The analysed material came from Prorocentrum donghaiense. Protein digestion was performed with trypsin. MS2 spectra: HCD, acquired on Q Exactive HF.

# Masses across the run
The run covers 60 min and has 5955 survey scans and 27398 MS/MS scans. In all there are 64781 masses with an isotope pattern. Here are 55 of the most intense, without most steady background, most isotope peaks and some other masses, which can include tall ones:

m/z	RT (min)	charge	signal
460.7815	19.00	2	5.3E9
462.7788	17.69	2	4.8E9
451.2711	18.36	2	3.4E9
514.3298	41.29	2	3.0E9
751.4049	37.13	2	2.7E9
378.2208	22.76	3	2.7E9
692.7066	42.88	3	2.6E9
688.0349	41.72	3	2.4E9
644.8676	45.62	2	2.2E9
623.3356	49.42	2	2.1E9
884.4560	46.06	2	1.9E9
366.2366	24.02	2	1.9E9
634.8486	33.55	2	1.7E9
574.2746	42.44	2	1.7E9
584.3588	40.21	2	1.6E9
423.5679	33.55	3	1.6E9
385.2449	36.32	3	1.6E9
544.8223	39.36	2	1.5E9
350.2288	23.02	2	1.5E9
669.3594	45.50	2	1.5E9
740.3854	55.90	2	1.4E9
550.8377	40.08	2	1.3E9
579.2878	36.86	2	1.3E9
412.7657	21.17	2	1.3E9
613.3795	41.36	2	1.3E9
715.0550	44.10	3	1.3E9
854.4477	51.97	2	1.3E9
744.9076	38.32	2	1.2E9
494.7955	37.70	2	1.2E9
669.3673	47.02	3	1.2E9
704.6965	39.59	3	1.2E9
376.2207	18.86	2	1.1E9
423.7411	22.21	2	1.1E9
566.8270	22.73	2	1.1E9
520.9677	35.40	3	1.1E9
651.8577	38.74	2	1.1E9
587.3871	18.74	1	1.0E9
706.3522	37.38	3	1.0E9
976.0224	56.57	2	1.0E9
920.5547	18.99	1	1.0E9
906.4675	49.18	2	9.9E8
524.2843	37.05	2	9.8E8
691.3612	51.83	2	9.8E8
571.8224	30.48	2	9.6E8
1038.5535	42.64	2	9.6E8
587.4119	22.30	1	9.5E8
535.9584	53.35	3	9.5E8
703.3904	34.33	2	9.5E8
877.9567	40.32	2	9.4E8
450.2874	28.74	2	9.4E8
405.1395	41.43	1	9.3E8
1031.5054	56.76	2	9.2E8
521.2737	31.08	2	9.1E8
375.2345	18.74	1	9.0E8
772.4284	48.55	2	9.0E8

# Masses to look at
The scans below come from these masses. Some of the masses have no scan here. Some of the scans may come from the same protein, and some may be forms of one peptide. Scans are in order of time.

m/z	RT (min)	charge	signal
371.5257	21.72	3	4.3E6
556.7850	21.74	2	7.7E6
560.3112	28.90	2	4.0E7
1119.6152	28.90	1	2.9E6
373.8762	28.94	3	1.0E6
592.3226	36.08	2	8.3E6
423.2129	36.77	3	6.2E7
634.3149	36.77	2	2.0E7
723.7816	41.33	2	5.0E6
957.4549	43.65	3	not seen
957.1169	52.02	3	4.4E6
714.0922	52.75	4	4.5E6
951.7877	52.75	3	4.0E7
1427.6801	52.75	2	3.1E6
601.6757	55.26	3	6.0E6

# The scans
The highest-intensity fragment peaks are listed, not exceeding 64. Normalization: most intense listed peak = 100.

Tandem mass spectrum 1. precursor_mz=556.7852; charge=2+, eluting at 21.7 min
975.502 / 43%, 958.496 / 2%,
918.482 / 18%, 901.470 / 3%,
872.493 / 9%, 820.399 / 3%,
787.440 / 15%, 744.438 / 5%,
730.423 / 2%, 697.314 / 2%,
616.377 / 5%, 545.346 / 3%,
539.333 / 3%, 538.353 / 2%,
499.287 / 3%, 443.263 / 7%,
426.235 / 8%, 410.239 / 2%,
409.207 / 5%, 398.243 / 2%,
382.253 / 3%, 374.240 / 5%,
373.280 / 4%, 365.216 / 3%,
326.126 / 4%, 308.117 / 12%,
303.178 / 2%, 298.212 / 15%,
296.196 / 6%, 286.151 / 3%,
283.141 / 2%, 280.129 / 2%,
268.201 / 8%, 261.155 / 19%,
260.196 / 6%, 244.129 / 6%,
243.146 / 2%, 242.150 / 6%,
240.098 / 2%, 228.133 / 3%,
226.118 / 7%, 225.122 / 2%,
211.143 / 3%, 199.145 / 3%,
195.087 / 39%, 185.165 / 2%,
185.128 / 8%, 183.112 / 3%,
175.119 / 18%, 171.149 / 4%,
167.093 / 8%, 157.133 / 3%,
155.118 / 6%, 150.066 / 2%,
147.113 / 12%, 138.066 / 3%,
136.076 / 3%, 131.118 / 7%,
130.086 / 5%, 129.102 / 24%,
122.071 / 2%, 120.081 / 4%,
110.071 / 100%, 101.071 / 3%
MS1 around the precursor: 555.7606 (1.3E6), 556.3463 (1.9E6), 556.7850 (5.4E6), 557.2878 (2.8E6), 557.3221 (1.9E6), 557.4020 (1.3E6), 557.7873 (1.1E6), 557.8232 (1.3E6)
Best match: HGMGSNLLQR
Match confidence: very high
From: RNA-directed RNA polymerase (PCOR1329_LOCUS20745, A0ABN9RK49, Prorocentrum cordatum)
Annotation: Imm-Q (101.071) | Imm-H (110.071) | a2 (167.093) | y1 (175.119) | b2 (195.087) | NL internal (228.133) | LQ internal (242.150) | y2-NH3 (286.151) | y2 (303.178) | b3-H2O (308.117) | b3 (326.126) | b7 (697.314) | y6 (730.423) | y7 (787.440) | y8 (918.482) | y9 (975.502)

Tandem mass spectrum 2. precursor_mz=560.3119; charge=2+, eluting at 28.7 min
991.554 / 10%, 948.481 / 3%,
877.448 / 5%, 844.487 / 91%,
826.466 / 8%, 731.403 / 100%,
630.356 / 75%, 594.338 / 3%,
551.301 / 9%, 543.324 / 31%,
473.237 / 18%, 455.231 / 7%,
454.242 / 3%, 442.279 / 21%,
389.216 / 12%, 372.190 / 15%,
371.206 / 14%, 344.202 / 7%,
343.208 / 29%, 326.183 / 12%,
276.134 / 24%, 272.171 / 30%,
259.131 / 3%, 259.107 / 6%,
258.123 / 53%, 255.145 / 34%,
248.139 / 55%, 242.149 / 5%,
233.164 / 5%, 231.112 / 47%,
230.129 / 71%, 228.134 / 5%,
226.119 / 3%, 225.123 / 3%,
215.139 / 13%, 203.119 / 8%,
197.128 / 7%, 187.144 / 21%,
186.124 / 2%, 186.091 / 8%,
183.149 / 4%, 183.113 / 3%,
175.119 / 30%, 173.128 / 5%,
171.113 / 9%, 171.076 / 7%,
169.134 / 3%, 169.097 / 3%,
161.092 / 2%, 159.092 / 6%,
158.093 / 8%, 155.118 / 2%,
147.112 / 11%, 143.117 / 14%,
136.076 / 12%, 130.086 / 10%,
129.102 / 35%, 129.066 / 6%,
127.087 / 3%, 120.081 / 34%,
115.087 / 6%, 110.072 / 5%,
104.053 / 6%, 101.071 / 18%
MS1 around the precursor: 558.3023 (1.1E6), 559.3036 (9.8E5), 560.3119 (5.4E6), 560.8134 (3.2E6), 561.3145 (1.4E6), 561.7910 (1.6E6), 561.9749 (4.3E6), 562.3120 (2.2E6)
Best match: QFLTSTVAPR
Match confidence: very high
From: Eukaryotic translation initiation factor 2A (PCOR1329_LOCUS59805, A0ABN9VQ64, Prorocentrum cordatum)
Annotation: a1 (101.071) | Imm-F (120.081) | VA-CO internal (143.117) | y1-NH3 (158.093) | AP internal (169.097) | VA internal (171.113) | y1 (175.119) | LT-CO internal (187.144) | LT-H2O internal (197.128) | LT internal (215.139) | a2 (248.139) | y2-NH3 (255.145) | b2-H2O (258.123) | b2-NH3 (259.107) | y2 (272.171) | b2 (276.134) | y3-NH3 (326.183) | y3 (343.208) | b3-H2O (371.206) | b3-NH3 (372.190) | b3 (389.216) | y4 (442.279) | b4-NH3 (473.237) | y5 (543.324) | precursor-H2O 2+ (551.301) | y6 (630.356) | y7 (731.403) | y8 (844.487) | y9 (991.554)

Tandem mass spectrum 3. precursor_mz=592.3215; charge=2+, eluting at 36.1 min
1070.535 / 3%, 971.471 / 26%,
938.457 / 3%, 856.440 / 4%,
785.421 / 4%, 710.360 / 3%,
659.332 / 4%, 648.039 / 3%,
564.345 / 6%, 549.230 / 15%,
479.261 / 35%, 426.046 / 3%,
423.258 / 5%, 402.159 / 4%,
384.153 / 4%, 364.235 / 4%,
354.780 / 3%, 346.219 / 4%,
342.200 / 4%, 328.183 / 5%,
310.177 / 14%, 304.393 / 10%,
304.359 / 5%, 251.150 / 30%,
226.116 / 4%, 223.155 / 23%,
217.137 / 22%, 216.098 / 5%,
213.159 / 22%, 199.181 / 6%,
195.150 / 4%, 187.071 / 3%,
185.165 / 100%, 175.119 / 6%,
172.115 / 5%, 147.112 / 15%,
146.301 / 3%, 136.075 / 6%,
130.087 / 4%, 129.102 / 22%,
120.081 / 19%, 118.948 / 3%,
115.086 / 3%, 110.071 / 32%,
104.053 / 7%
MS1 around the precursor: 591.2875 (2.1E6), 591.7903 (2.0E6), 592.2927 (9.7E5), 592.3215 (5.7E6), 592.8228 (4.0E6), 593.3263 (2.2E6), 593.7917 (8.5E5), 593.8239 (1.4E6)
Best match: IVDASQFIYK
Match confidence: very high
From: Sushi domain-containing protein (PCOR1329_LOCUS60062, A0ABN9VPP1, Prorocentrum cordatum)
Annotation: Imm-F (120.081) | y1-H2O (129.102) | y1-NH3 (130.087) | Imm-Y (136.075) | y1 (147.112) | a2 (185.165) | DA internal (187.071) | b2-H2O (195.150) | b2 (213.159) | SQ internal (216.098) | y2 (310.177) | b3 (328.183) | DASQ internal (402.159) | y3 (423.258) | y6 (785.421) | y7 (856.440) | y8 (971.471) | y9 (1070.535)

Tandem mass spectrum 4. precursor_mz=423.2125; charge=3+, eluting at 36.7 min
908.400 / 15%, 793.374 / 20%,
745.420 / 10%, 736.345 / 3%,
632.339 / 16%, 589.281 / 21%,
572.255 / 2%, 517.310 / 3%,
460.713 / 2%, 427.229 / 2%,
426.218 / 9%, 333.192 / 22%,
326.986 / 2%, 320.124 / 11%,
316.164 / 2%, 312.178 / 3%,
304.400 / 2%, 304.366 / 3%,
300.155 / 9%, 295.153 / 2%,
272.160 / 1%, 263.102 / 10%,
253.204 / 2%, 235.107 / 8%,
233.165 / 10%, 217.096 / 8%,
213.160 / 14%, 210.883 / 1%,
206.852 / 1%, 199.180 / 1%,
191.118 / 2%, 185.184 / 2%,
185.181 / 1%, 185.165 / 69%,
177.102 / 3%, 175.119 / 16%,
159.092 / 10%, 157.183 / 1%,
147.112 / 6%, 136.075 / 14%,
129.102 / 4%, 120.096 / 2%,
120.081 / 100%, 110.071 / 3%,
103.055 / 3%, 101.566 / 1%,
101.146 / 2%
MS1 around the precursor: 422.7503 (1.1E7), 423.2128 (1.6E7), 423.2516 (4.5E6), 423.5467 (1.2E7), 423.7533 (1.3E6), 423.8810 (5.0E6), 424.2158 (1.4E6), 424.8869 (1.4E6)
Best match: VLFDGFYNHR
Match confidence: very high
From: PPM-type phosphatase domain-containing protein (PCOR1329_LOCUS6785, A0ABN9Q3P3, Prorocentrum cordatum)
Annotation: Imm-H (110.071) | Imm-F (120.081) | Imm-Y (136.075) | y1 (175.119) | a2 (185.165) | b2 (213.160) | FD-CO internal (235.107) | FD internal (263.102) | y2-NH3 (295.153) | y2 (312.178) | FDG internal (320.124) | y3 (426.218) | y4-NH3 (572.255) | y4 (589.281) | y5 (736.345) | y6 (793.374) | y7 (908.400)

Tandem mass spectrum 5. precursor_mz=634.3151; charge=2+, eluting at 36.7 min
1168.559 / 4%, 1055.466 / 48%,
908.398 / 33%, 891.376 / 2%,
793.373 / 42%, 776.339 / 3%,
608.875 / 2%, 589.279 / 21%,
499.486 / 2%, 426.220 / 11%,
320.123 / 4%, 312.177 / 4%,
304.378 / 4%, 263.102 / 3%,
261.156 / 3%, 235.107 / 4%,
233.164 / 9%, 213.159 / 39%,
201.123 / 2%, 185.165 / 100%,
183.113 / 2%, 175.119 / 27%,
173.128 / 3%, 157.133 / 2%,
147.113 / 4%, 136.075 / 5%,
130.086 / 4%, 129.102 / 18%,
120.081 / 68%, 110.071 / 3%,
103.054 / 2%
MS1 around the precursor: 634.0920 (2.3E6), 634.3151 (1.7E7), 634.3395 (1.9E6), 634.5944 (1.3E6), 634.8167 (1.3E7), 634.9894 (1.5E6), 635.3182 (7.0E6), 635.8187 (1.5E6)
The same neutral mass as scan 4, at another charge and at about the same time. Shared peaks include scan 4's b2, y1, y2, y3, y4, y6 and y7.
Best match: VLFDGFYNHR
Match confidence: very high
From: PPM-type phosphatase domain-containing protein (PCOR1329_LOCUS6785, A0ABN9Q3P3, Prorocentrum cordatum)
Annotation: Imm-H (110.071) | Imm-F (120.081) | Imm-Y (136.075) | y1 (175.119) | a2 (185.165) | b2 (213.159) | FD-CO internal (235.107) | FD internal (263.102) | y2 (312.177) | FDG internal (320.123) | y3 (426.220) | y4 (589.279) | y6-NH3 (776.339) | y6 (793.373) | y7-NH3 (891.376) | y7 (908.398) | y8 (1055.466) | y9 (1168.559)

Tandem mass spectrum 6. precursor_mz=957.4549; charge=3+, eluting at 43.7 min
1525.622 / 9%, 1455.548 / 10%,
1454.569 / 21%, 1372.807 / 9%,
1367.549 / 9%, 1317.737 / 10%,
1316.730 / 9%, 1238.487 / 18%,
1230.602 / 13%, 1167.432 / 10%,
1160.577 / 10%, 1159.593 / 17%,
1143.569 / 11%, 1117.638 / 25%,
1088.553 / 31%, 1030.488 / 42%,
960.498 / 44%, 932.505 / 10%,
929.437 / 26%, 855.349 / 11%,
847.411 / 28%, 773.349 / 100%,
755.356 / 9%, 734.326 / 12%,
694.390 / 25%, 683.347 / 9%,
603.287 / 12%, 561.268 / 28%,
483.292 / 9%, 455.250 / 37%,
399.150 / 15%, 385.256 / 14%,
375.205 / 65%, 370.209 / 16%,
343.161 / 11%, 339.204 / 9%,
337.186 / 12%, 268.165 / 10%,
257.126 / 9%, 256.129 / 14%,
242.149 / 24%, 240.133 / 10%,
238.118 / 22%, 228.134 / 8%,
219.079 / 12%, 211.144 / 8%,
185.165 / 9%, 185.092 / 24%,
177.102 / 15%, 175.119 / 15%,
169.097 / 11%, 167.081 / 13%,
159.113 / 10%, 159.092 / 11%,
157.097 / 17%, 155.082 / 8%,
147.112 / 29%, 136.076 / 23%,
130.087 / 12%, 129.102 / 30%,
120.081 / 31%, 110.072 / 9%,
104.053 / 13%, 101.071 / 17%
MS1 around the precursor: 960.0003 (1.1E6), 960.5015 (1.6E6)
Best match: RPAYDMLIQAM(+15.99)GGSMSITGVPDGEPMK as its M+2 isotope
Match confidence: low
Lower-ranked matches: RPAYDMLIQAMGGSM(+15.99)SITGVPDGEPMK as its M+2 isotope (low)
The doubt is over which residue is modified.
From: CoA transferase (PCOR1329_LOCUS71042, A0ABN9WVT7, Prorocentrum cordatum)
Annotation (best match): Imm-Q (101.071) | Imm-M (104.053) | y1-H2O (129.102) | y1-NH3 (130.087) | Imm-Y (136.076) | y1 (147.112) | GV internal (157.097) | PA internal (169.097) | AM(+15.99) internal (219.079) | IQ internal (242.149) | y3 (375.205) | PDGE internal (399.150) | y5 (561.268) | b5 (603.287) | b6 (734.326) | y7 (773.349) | b7 (847.411) | y9 (929.437) | a8 (932.505) | b8 (960.498) | y10 (1030.488) | b9 (1088.553) | y11 (1143.569) | b10 (1159.593) | y12 (1230.602)

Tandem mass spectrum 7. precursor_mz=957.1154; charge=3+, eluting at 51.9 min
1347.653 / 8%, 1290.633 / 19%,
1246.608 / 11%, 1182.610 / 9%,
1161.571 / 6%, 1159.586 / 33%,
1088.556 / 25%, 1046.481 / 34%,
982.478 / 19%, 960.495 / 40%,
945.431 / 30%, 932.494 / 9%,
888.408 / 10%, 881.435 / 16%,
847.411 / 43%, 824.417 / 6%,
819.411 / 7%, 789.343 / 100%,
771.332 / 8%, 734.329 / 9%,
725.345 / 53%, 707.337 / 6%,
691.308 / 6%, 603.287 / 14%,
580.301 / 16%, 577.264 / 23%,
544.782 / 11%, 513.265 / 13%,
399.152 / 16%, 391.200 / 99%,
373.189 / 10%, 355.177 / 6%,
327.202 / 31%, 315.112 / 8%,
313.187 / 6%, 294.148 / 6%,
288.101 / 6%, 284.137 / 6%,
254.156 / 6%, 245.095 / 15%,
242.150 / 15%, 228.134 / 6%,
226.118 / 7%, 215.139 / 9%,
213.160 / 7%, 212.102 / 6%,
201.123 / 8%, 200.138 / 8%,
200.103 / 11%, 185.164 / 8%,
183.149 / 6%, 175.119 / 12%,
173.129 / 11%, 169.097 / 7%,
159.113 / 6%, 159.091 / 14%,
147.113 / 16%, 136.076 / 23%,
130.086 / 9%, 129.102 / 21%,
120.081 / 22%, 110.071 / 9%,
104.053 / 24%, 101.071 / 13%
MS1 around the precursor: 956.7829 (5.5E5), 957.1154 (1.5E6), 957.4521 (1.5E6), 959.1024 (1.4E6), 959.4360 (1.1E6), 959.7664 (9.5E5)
Best match: RPAYDMLIQAMGGSMSITGVPDGEPM(+15.99)K as its M+1 isotope
Match confidence: high
From: CoA transferase (PCOR1329_LOCUS71042, A0ABN9WVT7, Prorocentrum cordatum)
Annotation: Imm-Q (101.071) | Imm-M (104.053) | y1-H2O (129.102) | y1-NH3 (130.086) | Imm-Y (136.076) | y1 (147.113) | PA internal (169.097) | SI-CO internal (173.129) | QA internal (200.103) | SI internal (201.123) | IT internal (215.139) | IQ internal (242.150) | PM(+15.99) internal (245.095) | y2 (294.148) | IQA internal (313.187) | y3-CH4SO (327.202) | y3-H2O (373.189) | y3 (391.200) | PDGE internal (399.152) | y5-CH4SO (513.265) | b9 2+ (544.782) | y5 (577.264) | b10 2+ (580.301) | b5 (603.287) | PAYDML internal (691.308) | y7-CH4SO (725.345) | b6 (734.329) | y7-H2O (771.332) | y7 (789.343) | a7 (819.411) | y8-CH4SO (824.417) | b7 (847.411) | y9-CH4SO (881.435) | y8 (888.408) | y9 (945.431) | b8 (960.495) | y10-CH4SO (982.478) | y10 (1046.481) | b9 (1088.556) | b10 (1159.586) | b11 (1290.633) | b12 (1347.653)

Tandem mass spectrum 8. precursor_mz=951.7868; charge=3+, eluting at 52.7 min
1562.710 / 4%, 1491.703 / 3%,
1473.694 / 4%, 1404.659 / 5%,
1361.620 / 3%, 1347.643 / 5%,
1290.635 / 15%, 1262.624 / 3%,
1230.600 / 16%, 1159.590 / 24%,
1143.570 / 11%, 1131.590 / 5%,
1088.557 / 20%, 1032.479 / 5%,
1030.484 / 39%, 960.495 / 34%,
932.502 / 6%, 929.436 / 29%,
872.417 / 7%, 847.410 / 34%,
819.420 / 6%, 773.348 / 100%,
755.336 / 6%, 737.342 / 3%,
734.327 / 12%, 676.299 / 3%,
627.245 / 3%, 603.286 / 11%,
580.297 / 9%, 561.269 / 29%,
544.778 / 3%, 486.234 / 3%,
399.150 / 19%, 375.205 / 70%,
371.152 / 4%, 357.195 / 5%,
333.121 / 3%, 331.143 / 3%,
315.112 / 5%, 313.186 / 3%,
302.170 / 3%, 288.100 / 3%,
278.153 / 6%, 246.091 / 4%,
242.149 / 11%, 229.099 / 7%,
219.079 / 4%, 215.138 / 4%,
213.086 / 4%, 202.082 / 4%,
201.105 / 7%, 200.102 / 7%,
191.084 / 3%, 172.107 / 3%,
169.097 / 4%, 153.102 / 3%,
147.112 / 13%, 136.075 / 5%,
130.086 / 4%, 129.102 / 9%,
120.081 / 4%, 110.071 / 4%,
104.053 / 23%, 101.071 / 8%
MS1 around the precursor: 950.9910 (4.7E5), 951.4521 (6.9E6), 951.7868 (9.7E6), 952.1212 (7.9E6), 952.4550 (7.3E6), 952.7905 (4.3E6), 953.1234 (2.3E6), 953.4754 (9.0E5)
Best match: RPAYDMLIQAMGGSMSITGVPDGEPMK as its M+1 isotope
Match confidence: very high
From: CoA transferase (PCOR1329_LOCUS71042, A0ABN9WVT7, Prorocentrum cordatum)
Annotation: Imm-Q (101.071) | Imm-M (104.053) | y1-H2O (129.102) | y1-NH3 (130.086) | Imm-Y (136.075) | y1 (147.112) | PA internal (169.097) | QA-CO internal (172.107) | SM-CO internal (191.084) | QA internal (200.102) | PM-CO internal (201.105) | GGS internal (202.082) | PD internal (213.086) | IT internal (215.138) | SM internal (219.079) | PM internal (229.099) | IQ internal (242.149) | MGG internal (246.091) | y2 (278.153) | SIT internal (302.170) | IQA internal (313.186) | QAM internal (331.143) | MGGS internal (333.121) | y3-H2O (357.195) | y3 (375.205) | PDGE internal (399.150) | y4-H2O (486.234) | b9 2+ (544.778) | y5 (561.269) | b10 2+ (580.297) | b5 (603.286) | PDGEPM internal (627.245) | y6 (676.299) | b6 (734.327) | y7-H2O (755.336) | y7 (773.348) | a7 (819.420) | b7 (847.410) | y8 (872.417) | y9 (929.436) | a8 (932.502) | b8 (960.495) | y10 (1030.484) | b9 (1088.557) | a10 (1131.590) | y11 (1143.570) | b10 (1159.590) | y12 (1230.600) | b11 (1290.635) | b12 (1347.643) | b14-H2O (1473.694) | b14 (1491.703) | y16 (1562.710)

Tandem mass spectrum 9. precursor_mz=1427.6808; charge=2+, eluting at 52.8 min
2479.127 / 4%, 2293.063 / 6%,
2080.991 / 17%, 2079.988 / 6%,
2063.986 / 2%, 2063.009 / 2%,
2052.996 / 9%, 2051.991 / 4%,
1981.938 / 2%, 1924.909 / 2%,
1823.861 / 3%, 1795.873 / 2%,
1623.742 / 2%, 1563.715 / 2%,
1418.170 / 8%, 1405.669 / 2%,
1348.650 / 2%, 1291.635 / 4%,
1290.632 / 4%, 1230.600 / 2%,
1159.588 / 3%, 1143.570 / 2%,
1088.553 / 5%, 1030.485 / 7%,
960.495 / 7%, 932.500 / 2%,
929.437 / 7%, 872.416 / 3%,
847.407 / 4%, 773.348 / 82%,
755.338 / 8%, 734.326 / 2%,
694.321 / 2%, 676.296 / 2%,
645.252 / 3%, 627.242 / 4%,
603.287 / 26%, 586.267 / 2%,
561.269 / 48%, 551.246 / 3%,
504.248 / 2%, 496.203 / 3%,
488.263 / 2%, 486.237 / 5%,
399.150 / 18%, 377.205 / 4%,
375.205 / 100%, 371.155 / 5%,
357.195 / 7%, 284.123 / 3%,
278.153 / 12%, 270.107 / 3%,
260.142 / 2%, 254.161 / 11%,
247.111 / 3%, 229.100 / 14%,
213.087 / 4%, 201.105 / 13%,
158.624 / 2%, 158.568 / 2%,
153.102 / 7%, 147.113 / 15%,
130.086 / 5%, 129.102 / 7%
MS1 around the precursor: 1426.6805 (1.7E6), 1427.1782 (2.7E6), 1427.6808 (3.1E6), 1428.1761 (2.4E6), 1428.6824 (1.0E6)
Best match: RPAYDMLIQ(+0.98)AMGGSMSITGVPDGEPMK as its M+1 isotope
Match confidence: high
From: CoA transferase (PCOR1329_LOCUS71042, A0ABN9WVT7, Prorocentrum cordatum)
Annotation: y1-H2O (129.102) | y1-NH3 (130.086) | y1 (147.113) | PM-CO internal (201.105) | PD internal (213.087) | PM internal (229.100) | b2 (254.161) | y2-H2O (260.142) | PDG internal (270.107) | y2 (278.153) | GEP internal (284.123) | y3-H2O (357.195) | y3 (375.205) | PDGE internal (399.150) | y4-H2O (486.237) | b4 (488.263) | PDGEP internal (496.203) | y4 (504.248) | y5 (561.269) | b5-NH3 (586.267) | b5 (603.287) | PDGEPM internal (627.242) | y6 (676.296) | b13-H2O 2+ (694.321) | b6 (734.326) | y7-H2O (755.338) | y7 (773.348) | b7 (847.407) | y8 (872.416) | y9 (929.437) | a8 (932.500) | b8 (960.495) | y10 (1030.485) | y11 (1143.570) | y12 (1230.600) | b13 (1405.669) | precursor-H2O 2+ (1418.170) | b15 (1623.742) | b17 (1823.861) | b18 (1924.909) | a20 (2052.996) | b20 (2080.991) | b22 (2293.063) | b24 (2479.127)

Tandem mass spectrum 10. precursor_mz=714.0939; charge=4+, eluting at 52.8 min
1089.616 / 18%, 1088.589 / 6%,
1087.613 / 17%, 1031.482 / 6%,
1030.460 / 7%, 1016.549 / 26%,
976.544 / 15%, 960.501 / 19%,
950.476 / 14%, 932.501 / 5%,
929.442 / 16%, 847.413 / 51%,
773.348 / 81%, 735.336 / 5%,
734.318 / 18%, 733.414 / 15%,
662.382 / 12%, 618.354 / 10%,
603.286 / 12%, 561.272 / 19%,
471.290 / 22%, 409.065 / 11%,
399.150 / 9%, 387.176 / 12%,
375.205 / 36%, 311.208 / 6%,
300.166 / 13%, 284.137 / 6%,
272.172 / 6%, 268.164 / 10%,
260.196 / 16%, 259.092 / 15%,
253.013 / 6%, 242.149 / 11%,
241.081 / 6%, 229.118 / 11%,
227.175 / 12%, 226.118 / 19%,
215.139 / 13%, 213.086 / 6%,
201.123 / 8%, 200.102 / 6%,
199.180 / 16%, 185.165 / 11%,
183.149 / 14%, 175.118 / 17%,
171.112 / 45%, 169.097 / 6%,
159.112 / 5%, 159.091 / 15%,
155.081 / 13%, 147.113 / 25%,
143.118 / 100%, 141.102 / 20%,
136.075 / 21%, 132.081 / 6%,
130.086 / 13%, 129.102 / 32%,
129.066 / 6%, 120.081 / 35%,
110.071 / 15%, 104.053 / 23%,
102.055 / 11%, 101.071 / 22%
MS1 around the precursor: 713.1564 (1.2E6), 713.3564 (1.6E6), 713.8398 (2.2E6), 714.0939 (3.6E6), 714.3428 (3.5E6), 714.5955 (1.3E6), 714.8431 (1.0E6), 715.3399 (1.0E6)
Best match: RPAYDMLIQAMGGSMSITGVPDGEPMK as its M+1 isotope
Match confidence: high
From: CoA transferase (PCOR1329_LOCUS71042, A0ABN9WVT7, Prorocentrum cordatum)
Annotation: Imm-Q (101.071) | Imm-E (102.055) | Imm-M (104.053) | y1-H2O (129.102) | y1-NH3 (130.086) | Imm-Y (136.075) | y1 (147.113) | y3 (375.205) | y7 2+ (387.176) | PDGE internal (399.150) | y5 (561.272) | b5 (603.286) | b6 (734.318) | y7 (773.348) | b7 (847.413) | y9 (929.442) | a8 (932.501) | b8 (960.501) | b20-H2O 2+ (1031.482)

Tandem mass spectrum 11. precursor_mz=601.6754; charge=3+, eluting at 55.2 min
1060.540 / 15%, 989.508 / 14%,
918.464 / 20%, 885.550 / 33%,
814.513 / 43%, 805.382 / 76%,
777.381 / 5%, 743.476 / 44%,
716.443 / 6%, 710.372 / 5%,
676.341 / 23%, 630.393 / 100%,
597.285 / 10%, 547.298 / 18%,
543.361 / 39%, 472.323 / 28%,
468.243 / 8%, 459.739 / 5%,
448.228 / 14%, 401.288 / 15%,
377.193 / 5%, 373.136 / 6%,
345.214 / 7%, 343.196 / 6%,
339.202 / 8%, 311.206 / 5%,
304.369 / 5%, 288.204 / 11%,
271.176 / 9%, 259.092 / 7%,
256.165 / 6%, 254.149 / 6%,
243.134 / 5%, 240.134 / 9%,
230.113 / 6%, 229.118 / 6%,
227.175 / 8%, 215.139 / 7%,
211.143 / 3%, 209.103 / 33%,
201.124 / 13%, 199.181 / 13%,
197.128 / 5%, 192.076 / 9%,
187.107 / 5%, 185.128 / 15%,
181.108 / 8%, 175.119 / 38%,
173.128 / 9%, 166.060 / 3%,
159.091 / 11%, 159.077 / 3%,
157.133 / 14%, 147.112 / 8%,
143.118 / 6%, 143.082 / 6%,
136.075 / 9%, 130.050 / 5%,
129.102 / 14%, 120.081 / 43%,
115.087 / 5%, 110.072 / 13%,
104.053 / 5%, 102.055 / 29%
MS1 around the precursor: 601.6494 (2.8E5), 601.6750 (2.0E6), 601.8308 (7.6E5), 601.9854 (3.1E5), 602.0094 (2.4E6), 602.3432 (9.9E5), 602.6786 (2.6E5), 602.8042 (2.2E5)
Best match: AHPAAAE(+14.02)E(+14.02)LAALSAALLR
Match confidence: high
From: Phospholipase B-like (PCOR1329_LOCUS69736, A0ABN9WQX2, Prorocentrum cordatum)
Annotation: Imm-H (110.072) | AA-CO internal (115.087) | AA internal (143.082) | LA-CO internal (157.133) | SA internal (159.077) | LS-CO internal (173.128) | y1 (175.119) | a2 (181.108) | LA internal (185.128) | LL-CO internal (199.181) | LS internal (201.124) | b2 (209.103) | LL internal (227.175) | SAA internal (230.113) | PAA internal (240.134) | LAA internal (256.165) | y2-NH3 (271.176) | y2 (288.204) | AALS internal (343.196) | b4 (377.193) | y3 (401.288) | b5 (448.228) | b9 2+ (459.739) | y4 (472.323) | y5 (543.361) | PAAAE(+14.02)E(+14.02) internal (597.285) | y6 (630.393) | y7 (743.476) | b8 (805.382) | y8 (814.513) | y9 (885.550) | b9 (918.464) | b10 (989.508) | b11 (1060.540)

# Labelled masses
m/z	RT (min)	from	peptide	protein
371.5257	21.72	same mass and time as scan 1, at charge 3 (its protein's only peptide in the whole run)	HGMGSNLLQR	RNA-directed RNA polymerase (A0ABN9RK49) (rests on one peptide)
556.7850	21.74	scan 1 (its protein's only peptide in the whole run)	HGMGSNLLQR	RNA-directed RNA polymerase (A0ABN9RK49) (rests on one peptide)
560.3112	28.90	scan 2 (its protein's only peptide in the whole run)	QFLTSTVAPR	Eukaryotic translation initiation factor 2A (A0ABN9VQ64) (rests on one peptide)
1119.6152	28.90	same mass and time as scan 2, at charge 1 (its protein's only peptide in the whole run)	QFLTSTVAPR	Eukaryotic translation initiation factor 2A (A0ABN9VQ64) (rests on one peptide)
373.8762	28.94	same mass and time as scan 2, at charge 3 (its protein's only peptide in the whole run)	QFLTSTVAPR	Eukaryotic translation initiation factor 2A (A0ABN9VQ64) (rests on one peptide)
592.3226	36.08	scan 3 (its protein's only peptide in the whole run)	IVDASQFIYK	Sushi domain-containing protein (A0ABN9VPP1) (rests on one peptide)
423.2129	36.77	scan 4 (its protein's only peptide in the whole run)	VLFDGFYNHR	PPM-type phosphatase domain-containing protein (A0ABN9Q3P3) (rests on one peptide)
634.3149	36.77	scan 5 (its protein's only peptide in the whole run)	VLFDGFYNHR	PPM-type phosphatase domain-containing protein (A0ABN9Q3P3) (rests on one peptide)
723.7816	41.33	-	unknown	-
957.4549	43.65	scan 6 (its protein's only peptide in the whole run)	RPAYDMLIQAM(+15.99)GGSMSITGVPDGEPMK as its M+2 isotope (site uncertain)	CoA transferase (A0ABN9WVT7) (rests on one peptide)
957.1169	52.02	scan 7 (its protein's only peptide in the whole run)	RPAYDMLIQAMGGSMSITGVPDGEPM(+15.99)K as its M+1 isotope	CoA transferase (A0ABN9WVT7) (rests on one peptide)
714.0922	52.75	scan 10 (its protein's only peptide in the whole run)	RPAYDMLIQAMGGSMSITGVPDGEPMK as its M+1 isotope	CoA transferase (A0ABN9WVT7) (rests on one peptide)
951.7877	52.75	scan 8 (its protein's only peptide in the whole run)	RPAYDMLIQAMGGSMSITGVPDGEPMK as its M+1 isotope	CoA transferase (A0ABN9WVT7) (rests on one peptide)
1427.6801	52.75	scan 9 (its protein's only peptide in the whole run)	RPAYDMLIQ(+0.98)AMGGSMSITGVPDGEPMK as its M+1 isotope	CoA transferase (A0ABN9WVT7) (rests on one peptide)
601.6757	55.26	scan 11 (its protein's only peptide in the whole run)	AHPAAAE(+14.02)E(+14.02)LAALSAALLR	Phospholipase B-like (A0ABN9WQX2) (rests on one peptide)